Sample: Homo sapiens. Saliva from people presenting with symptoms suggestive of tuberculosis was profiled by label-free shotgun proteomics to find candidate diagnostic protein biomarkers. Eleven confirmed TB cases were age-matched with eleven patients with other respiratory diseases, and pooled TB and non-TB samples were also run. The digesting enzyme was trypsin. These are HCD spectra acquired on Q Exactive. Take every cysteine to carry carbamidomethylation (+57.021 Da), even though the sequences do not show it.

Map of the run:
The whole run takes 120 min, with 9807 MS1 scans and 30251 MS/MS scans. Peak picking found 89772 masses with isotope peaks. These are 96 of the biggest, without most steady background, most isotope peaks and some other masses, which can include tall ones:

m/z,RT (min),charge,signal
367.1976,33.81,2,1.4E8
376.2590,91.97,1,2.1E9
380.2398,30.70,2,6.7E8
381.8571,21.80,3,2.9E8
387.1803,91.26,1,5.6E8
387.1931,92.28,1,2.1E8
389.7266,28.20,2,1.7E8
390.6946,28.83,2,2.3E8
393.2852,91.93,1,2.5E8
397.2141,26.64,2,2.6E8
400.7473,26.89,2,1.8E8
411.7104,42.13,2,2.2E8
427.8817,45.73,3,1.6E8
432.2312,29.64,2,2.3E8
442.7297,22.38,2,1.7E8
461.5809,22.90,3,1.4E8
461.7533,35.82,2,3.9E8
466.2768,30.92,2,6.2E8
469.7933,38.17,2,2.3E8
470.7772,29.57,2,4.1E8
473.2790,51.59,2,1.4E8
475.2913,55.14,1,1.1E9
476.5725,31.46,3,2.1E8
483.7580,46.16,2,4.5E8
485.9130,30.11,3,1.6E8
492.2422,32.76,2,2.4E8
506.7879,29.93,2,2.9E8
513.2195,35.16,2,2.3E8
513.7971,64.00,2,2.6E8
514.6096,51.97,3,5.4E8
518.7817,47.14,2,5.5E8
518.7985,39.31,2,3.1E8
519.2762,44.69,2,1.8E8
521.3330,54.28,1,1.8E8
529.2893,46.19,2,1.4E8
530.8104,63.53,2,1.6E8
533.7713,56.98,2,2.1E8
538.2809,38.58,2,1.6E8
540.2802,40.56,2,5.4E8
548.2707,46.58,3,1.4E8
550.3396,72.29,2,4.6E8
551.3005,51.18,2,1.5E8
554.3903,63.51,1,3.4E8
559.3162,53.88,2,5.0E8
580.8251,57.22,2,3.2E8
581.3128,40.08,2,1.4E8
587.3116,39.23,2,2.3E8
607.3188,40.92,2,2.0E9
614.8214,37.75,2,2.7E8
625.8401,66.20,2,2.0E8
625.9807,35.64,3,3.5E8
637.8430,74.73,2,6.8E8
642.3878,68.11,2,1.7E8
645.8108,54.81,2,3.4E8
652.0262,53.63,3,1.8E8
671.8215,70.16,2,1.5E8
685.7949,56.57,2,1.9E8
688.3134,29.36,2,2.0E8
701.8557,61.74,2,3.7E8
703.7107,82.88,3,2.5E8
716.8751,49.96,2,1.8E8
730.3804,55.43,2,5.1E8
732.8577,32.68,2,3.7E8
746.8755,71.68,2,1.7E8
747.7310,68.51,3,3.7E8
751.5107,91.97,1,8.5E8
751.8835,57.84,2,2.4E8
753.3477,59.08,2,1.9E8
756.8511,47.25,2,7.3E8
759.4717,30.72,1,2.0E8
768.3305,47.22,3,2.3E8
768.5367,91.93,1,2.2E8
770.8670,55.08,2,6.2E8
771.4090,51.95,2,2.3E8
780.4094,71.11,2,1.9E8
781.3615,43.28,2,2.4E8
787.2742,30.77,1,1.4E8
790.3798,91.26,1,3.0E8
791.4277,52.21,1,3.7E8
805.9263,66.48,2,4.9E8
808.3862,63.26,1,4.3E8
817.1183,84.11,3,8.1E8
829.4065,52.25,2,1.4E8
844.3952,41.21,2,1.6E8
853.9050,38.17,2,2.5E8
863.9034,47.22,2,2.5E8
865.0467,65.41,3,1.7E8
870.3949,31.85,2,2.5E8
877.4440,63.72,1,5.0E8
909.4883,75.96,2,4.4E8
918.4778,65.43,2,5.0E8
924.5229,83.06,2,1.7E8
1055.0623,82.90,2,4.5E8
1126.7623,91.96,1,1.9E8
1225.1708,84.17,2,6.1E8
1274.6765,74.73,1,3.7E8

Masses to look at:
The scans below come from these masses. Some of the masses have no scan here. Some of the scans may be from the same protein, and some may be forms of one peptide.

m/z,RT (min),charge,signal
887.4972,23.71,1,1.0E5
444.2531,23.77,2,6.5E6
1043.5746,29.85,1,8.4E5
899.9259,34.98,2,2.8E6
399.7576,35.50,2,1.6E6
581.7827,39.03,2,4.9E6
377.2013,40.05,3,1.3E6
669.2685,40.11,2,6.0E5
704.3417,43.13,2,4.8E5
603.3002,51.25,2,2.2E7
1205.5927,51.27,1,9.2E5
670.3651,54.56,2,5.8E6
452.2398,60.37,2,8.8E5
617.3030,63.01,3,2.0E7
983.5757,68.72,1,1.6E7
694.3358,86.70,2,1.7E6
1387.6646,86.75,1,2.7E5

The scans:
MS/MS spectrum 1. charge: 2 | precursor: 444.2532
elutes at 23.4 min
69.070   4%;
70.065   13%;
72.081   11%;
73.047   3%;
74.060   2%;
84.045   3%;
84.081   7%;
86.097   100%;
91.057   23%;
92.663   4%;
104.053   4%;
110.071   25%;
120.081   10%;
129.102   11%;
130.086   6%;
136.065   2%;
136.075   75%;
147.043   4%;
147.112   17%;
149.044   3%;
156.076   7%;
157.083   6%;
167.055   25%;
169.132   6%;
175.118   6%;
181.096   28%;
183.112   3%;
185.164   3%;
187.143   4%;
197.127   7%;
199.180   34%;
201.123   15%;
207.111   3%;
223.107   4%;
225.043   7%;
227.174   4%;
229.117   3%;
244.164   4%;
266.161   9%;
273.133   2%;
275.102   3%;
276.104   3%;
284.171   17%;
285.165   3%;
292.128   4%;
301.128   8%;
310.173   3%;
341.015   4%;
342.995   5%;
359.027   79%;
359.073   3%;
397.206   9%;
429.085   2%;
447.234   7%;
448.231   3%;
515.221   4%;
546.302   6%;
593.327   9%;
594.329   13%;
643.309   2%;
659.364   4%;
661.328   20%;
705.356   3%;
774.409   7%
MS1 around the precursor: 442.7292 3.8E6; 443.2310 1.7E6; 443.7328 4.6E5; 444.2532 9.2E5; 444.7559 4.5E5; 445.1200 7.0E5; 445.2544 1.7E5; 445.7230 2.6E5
Peak annotations:
y(1)	147.112
y(2)	284.171
y(3)	447.234
y(4)	546.302
y(5)	661.328
y(6)	774.409
b(2)	227.174
y(1)-H2O	129.102
y(1)-NH3	130.086
y(2)-H2O	266.161
a(2)	199.180
int(ID-CO)	201.123
int(ID)	229.117
int(YH-CO)	273.133
int(YH)	301.128
int(DVYH)	515.221
immonium V	72.081
immonium K-NH3	84.081
immonium L/I	86.097
immonium H	110.071
immonium Y	136.075
Proposed sequence: IIDVYHK, 95%

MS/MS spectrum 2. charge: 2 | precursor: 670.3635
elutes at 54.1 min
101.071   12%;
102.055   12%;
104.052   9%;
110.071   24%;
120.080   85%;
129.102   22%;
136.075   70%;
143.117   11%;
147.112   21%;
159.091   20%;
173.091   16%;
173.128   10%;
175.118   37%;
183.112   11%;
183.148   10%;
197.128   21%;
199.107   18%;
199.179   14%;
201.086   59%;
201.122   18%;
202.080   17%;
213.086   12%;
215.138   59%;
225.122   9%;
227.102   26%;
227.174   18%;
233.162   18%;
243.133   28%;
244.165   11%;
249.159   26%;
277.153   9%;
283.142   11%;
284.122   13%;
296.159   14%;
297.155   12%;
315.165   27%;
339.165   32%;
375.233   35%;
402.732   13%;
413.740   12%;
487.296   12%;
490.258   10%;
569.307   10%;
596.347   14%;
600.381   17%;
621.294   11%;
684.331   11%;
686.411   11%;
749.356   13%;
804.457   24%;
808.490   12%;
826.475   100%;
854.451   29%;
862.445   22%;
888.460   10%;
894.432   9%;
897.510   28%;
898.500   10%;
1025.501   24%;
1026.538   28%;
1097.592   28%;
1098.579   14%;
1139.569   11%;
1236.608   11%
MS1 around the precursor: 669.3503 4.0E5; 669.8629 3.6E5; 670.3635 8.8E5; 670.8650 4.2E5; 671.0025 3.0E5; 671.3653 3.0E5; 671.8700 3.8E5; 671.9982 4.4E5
Peak annotations:
y(1)	175.118
y(5)	487.296
y(6)	600.381
y(8)	826.475
y(8)(2+)	413.740
y(9)	897.510
y(11)	1097.592
b(2)	243.133
b(2)-H2O	225.122
b(3)-H2O	296.159
a(1)	102.055
a(2)	215.138
Proposed sequence: EIAEAPELGAALR, 99%

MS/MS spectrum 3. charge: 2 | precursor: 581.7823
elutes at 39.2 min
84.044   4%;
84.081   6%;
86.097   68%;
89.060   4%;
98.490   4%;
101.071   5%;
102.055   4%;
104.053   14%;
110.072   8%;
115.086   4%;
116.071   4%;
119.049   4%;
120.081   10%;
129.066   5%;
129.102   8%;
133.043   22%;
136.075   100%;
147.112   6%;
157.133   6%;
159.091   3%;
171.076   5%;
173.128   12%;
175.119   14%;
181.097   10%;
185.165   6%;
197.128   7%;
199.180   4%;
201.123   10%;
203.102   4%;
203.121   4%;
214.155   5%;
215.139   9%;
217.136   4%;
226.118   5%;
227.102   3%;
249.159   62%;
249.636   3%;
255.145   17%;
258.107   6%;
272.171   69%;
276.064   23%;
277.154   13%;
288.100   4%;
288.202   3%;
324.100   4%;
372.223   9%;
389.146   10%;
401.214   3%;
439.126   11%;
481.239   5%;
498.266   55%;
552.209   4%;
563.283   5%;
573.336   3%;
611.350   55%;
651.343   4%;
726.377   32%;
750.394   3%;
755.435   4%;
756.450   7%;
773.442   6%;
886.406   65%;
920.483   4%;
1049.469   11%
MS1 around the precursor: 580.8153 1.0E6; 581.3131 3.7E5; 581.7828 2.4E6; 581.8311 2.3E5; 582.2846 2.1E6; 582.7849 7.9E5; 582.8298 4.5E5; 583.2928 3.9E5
Peak annotations:
y(1)	175.119
y(2)	272.171
y(3)	401.214
y(4)	498.266
y(4)(2+)	249.636
y(5)	611.350
y(6)	726.377
y(7)	886.406
y(8)	1049.469
b(2)	277.154
b(4)	552.209
y(2)-NH3	255.145
y(4)-NH3	481.239
a(2)	249.159
int(PE)	227.102
int(CD)	276.064
int(YC)	324.100
int(CDL)	389.146
int(YCD)	439.126
immonium E-H2O	84.044
immonium L/I	86.097
immonium E	102.055
immonium C(cam)	133.043
immonium Y	136.075
Proposed sequence: LYCDLPEPR, 99%

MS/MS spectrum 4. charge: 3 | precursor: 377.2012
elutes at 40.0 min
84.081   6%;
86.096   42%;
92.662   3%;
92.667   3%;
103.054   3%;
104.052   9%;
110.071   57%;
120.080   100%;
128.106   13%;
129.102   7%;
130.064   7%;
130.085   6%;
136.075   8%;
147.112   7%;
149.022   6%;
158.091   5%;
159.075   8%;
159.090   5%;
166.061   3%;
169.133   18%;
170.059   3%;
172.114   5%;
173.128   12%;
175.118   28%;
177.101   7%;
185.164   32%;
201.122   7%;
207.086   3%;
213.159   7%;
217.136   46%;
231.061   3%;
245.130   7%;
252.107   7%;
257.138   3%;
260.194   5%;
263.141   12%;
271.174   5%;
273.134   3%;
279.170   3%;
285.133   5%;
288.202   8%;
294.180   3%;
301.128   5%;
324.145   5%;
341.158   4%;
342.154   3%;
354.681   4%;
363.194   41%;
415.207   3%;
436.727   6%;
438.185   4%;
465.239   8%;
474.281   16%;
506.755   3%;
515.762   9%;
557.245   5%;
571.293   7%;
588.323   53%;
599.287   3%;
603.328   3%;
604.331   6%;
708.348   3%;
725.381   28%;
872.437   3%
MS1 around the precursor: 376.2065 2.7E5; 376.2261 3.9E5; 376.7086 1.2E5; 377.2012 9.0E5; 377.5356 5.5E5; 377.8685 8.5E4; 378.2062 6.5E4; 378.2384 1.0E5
Peak annotations:
y(1)	175.118
y(2)	288.202
y(3)	474.281
y(4)	588.323
y(5)	725.381
y(5)(2+)	363.194
y(6)(2+)	436.727
y(7)(2+)	465.239
y(8)(2+)	515.762
b(2)	201.122
y(1)-NH3	158.091
y(2)-NH3	271.174
y(4)-NH3	571.293
y(5)-NH3	708.348
y(5)-NH3(2+)	354.681
y(8)-H2O(2+)	506.755
a(2)	173.128
int(TG)	159.075
int(HN)	252.107
int(FH-CO)	257.138
int(NW-CO)	273.134
int(FH)	285.133
int(NW)	301.128
int(GFH)	342.154
int(HNW)	438.185
immonium L/I	86.096
immonium H	110.071
immonium F	120.080
immonium W	159.090
Proposed sequence: VTGFHNWIR, 99%

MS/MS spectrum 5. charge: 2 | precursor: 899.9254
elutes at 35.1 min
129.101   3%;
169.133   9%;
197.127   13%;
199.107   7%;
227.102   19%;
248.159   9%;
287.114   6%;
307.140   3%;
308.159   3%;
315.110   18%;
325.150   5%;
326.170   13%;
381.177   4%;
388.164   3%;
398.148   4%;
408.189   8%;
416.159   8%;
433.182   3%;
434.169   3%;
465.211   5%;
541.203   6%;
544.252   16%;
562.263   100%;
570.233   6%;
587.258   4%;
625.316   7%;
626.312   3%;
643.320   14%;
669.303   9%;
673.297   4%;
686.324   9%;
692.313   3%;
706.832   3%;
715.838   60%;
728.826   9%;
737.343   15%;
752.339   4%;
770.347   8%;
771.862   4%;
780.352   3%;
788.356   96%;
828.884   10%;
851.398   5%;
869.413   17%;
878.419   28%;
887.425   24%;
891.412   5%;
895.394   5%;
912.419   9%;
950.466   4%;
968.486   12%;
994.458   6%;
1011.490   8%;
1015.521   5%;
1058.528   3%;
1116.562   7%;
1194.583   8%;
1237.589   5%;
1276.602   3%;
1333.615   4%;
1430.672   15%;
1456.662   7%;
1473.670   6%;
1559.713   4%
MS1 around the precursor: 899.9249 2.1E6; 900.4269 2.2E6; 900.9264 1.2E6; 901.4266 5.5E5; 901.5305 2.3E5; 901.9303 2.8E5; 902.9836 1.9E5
Peak annotations:
y(2)	248.159
y(3)	408.189
y(4)	465.211
y(5)	562.263
y(7)	788.356
y(8)	887.425
y(9)	1015.521
y(10)	1116.562
y(11)	1276.602
y(12)	1333.615
y(13)	1430.672
y(13)(2+)	715.838
y(14)	1559.713
y(14)(2+)	780.352
y(15)(2+)	828.884
b(8)	912.419
b(9)	1011.490
b(11)	1237.589
y(1)-H2O	129.101
y(5)-H2O	544.252
y(6)-H2O	673.297
y(7)-H2O	770.347
y(8)-H2O	869.413
y(13)-H2O(2+)	706.832
b(8)-NH3	895.394
b(9)-NH3	994.458
precursor-NH3(2+)	891.412
int(VP-CO)	169.133
int(VP)	197.127
int(PE-CO)	199.107
int(PE)	227.102
int(VPE-H2O)	308.159
int(PGC)	315.110
int(VPE)	326.170
int(PEPG)	381.177
int(PGCT)	416.159
int(PEPGC)	541.203
int(PGCTKV)	643.320
Proposed sequence: [Carbamyl]-VPEPGCTKVPEPGCTK, 75%

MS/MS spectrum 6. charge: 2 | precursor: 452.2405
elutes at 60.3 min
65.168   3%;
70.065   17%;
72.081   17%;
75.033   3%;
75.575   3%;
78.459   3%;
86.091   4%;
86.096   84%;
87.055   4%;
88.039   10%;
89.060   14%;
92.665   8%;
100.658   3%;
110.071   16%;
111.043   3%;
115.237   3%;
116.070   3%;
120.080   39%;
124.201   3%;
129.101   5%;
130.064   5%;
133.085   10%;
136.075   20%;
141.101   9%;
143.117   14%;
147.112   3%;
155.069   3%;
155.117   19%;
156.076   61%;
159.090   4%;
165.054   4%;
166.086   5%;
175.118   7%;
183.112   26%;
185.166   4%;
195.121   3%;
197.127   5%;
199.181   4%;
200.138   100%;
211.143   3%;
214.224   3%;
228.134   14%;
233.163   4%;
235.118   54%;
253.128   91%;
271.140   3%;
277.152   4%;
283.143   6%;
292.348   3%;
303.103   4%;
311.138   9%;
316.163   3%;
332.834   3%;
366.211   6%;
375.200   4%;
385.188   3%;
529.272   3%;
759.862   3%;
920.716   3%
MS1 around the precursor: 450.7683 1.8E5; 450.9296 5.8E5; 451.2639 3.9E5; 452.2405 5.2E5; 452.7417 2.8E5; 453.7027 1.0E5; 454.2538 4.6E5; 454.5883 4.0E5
Peak annotations:
y(1)	156.076
y(2)	253.128
y(3)	366.211
y(4)	529.272
b(2)	228.134
b(3)	375.200
y(2)-H2O	235.118
a(1)	87.055
a(2)	200.138
int(LP)	211.143
int(YL)	277.152
int(FY-CO)	283.143
int(FY)	311.138
immonium P	70.065
immonium L/I	86.096
immonium H	110.071
immonium F	120.080
immonium Y	136.075
Proposed sequence: NLFYLPH, 95%

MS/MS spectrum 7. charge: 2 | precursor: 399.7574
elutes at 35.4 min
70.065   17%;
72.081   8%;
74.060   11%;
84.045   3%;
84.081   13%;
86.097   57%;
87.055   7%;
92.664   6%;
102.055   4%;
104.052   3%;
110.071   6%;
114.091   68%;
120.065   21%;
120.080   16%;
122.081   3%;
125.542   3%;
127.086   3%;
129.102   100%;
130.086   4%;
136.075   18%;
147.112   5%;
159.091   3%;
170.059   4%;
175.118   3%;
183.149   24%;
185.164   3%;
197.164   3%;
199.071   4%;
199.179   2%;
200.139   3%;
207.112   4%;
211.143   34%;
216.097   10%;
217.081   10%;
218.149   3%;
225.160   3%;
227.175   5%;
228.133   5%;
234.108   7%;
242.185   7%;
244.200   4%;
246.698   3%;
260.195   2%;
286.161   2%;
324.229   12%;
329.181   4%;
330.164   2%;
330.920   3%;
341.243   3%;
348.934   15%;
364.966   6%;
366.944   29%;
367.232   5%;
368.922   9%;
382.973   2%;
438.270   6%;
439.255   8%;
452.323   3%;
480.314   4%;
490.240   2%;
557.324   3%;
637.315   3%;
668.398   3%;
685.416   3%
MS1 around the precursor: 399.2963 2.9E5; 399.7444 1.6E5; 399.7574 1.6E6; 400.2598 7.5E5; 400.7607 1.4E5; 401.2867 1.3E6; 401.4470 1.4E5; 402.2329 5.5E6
Peak annotations:
y(1)	120.065
y(2)	234.108
y(5)	557.324
y(6)	685.416
b(2)	242.185
b(4)	452.323
y(1)-H2O	102.055
y(2)-H2O	216.097
y(2)-NH3	217.081
y(3)-H2O	329.181
y(3)-NH3	330.164
y(6)-NH3	668.398
b(2)-NH3	225.160
b(4)-NH3(2+)	218.149
int(PLL)	324.229
int(PLLN)	438.270
immonium P	70.065
immonium T	74.060
immonium K-NH3	84.081
immonium L/I	86.097
immonium N	87.055
Proposed sequence: LKPLLNT, 95%

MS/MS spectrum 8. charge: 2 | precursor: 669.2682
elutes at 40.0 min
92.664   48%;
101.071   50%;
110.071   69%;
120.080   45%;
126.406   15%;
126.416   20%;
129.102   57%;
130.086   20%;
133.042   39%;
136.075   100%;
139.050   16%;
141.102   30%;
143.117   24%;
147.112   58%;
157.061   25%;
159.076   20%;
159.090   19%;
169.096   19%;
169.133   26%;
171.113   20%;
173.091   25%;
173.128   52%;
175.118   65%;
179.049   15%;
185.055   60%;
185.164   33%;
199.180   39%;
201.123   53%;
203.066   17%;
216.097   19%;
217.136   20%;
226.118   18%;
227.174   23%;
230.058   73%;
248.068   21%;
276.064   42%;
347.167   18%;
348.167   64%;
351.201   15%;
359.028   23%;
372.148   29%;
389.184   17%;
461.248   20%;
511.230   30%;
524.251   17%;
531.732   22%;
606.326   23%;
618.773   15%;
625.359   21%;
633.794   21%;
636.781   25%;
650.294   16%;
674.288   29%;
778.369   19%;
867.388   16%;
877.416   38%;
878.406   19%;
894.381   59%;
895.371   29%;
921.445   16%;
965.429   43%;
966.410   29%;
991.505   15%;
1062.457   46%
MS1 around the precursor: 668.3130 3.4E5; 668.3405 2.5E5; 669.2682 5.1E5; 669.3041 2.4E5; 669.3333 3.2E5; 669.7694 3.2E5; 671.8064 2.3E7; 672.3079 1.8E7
Peak annotations:
y(1)	147.112
y(3)	351.201
y(4)	511.230
y(5)	674.288
y(7)	894.381
y(8)	965.429
y(9)	1062.457
y(9)(2+)	531.732
b(2)	276.064
y(1)-H2O	129.102
y(1)-NH3	130.086
a(1)	133.042
a(2)	248.068
int(PAG)	226.118
immonium F	120.080
immonium Y	136.075
Proposed sequence: CDPAGYYCGFK, 99%

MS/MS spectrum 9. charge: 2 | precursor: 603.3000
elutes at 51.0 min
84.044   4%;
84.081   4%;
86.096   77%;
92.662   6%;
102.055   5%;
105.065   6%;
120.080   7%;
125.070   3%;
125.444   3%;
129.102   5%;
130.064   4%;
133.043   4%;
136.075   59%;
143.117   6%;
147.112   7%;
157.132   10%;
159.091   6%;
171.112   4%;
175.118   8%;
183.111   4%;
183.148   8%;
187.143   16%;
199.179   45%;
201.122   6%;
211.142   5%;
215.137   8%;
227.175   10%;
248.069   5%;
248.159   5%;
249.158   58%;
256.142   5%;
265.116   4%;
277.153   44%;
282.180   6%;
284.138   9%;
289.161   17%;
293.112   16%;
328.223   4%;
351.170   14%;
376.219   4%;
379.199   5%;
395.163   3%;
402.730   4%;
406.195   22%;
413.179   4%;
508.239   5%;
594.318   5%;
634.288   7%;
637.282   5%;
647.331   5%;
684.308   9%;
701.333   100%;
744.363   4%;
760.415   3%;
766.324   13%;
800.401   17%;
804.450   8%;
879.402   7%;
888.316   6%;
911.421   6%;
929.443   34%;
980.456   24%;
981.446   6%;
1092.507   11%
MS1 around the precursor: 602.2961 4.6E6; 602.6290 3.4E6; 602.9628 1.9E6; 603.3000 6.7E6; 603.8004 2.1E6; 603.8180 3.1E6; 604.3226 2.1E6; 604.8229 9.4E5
Peak annotations:
y(1)	175.118
y(2)	289.161
y(5)	701.333
y(5)(2+)	351.170
y(6)	800.401
y(7)	929.443
y(8)	1092.507
b(2)	277.153
b(3)	406.195
y(5)-NH3	684.308
a(2)	249.158
int(PW-CO)	256.142
int(YE-CO)	265.116
int(PW)	284.138
int(YE)	293.112
int(PWE)	413.179
immonium E-H2O	84.044
immonium L/I	86.096
immonium E	102.055
immonium Y	136.075
immonium W	159.091
Proposed sequence: IYEVPWENR, 99%

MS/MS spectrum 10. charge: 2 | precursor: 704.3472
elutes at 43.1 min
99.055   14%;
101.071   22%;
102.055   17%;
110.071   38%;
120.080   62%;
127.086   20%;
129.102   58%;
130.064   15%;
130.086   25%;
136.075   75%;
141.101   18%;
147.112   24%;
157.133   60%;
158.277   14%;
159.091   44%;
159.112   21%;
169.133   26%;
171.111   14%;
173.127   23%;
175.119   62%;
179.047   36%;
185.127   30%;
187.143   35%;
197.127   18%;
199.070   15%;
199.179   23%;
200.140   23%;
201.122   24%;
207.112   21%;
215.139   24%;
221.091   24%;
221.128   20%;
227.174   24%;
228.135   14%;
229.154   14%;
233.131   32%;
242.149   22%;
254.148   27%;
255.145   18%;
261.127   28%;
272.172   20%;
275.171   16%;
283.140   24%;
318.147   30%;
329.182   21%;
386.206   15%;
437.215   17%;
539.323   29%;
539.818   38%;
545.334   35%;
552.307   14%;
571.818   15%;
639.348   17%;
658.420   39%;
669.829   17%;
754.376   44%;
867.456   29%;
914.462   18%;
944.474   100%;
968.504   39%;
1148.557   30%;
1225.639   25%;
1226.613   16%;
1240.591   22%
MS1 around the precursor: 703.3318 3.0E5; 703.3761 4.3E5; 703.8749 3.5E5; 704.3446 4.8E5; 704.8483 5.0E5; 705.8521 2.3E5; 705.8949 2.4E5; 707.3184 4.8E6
Peak annotations: -
Proposed sequence: no reliable match

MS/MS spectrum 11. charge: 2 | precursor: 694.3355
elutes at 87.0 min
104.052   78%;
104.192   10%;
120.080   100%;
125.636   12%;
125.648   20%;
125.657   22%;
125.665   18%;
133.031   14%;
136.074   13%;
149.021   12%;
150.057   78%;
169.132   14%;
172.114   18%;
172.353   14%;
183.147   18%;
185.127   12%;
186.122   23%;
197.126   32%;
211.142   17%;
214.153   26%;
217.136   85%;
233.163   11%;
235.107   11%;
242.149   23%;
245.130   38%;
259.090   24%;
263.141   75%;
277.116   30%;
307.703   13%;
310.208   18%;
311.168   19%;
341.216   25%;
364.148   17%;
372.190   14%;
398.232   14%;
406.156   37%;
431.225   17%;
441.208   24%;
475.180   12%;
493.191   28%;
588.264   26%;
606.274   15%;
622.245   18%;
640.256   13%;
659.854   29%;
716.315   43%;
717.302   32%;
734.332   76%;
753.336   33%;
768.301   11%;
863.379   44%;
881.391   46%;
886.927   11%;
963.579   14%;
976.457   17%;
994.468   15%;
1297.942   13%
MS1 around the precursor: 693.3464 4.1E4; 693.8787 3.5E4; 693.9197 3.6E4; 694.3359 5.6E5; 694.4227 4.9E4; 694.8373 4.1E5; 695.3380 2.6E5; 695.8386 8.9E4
Peak annotations:
y(1)	150.057
y(2)	263.141
b(2)	242.149
b(6)	734.332
b(7)	881.391
y(2)-H2O	245.130
b(3)-H2O	311.168
b(5)-NH3	588.264
b(6)-H2O	716.315
b(6)-NH3	717.302
b(7)-H2O	863.379
a(2)	214.153
int(SF)	235.107
int(EE)	259.090
int(FE)	277.116
int(SFE)	364.148
int(FEE)	406.156
int(SFEE)	493.191
immonium M	104.052
immonium F	120.080
Proposed sequence: QLSFEEFIMLM, 99%

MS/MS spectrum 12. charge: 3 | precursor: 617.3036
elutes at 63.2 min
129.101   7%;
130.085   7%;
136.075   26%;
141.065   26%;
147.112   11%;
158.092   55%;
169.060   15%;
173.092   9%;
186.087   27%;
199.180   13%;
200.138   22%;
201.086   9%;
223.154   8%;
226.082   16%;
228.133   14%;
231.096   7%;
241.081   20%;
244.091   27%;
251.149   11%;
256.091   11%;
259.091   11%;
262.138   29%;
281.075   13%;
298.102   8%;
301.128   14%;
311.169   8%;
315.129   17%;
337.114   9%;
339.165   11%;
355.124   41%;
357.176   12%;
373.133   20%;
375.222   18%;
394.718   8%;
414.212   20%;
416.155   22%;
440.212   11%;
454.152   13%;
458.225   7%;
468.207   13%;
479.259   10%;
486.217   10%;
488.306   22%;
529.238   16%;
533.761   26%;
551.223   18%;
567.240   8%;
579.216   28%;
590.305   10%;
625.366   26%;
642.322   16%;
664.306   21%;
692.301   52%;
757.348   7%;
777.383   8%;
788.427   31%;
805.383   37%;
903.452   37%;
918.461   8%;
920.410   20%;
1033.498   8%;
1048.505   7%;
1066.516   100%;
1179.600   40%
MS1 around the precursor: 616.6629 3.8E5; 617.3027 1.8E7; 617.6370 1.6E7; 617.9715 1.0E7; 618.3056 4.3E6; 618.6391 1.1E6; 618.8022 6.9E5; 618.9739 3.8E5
Peak annotations:
y(1)	147.112
y(2)	262.138
y(3)	375.222
y(4)	488.306
y(5)	625.366
y(6)	788.427
y(6)(2+)	394.718
y(7)	903.452
y(8)	1066.516
y(8)(2+)	533.761
y(9)	1179.600
y(9)(2+)	590.305
b(2)	186.087
b(3)	315.129
y(1)-H2O	129.101
y(1)-NH3	130.085
y(8)-H2O	1048.505
b(2)-NH3	169.060
b(3)-NH3	298.102
a(2)	158.092
int(AE-CO)	173.092
int(NL-CO)	200.138
int(AE)	201.086
int(HL-CO)	223.154
int(EN-H2O)	226.082
int(NL)	228.133
int(EE-CO)	231.096
int(EE-H2O)	241.081
int(EN)	244.091
int(HL)	251.149
int(EE)	259.091
int(YH)	301.128
int(ENL-H2O)	339.165
int(EEN-H2O)	355.124
int(ENL)	357.176
int(EEN)	373.133
int(YHL)	414.212
int(DYH)	416.155
int(HLID)	479.259
int(EENL)	486.217
int(DYHL)	529.238
int(YDYH)	579.216
immonium Y	136.075
Proposed sequence: NAEENLIYDYHLIDK, 99%

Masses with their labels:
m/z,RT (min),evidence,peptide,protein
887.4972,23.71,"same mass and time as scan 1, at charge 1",IIDVYHK,S100A8
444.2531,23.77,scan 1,IIDVYHK,S100A8
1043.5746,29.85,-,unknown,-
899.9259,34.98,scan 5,[Carbamyl]-VPEPGCTKVPEPGCTK (uncertain),"SPRR3, if the peptide is right"
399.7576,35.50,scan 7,LKPLLNT,TCN1 (or a close relative)
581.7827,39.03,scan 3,LYCDLPEPR,TF
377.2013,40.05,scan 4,VTGFHNWIR,ENDOU
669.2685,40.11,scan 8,CDPAGYYCGFK,PSMA6
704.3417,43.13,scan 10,unknown,-
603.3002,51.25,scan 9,IYEVPWENR,CST1
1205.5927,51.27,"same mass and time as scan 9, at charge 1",IYEVPWENR,CST1
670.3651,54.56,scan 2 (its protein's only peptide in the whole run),EIAEAPELGAALR,BNIPL (rests on one peptide)
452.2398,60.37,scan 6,NLFYLPH,PAM
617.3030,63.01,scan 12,NAEENLIYDYHLIDK,TCN1
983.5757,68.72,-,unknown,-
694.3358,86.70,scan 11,QLSFEEFIMLM,S100A9
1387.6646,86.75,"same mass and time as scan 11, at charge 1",QLSFEEFIMLM,S100A9

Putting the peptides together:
- Scans 7 and 12: 2 peptides of Transcobalamin-1 (TCN1, P20061). These scans cover residues 36-42 and 107-121 of its 433 residues. 1 of the peptides could also come from a close relative.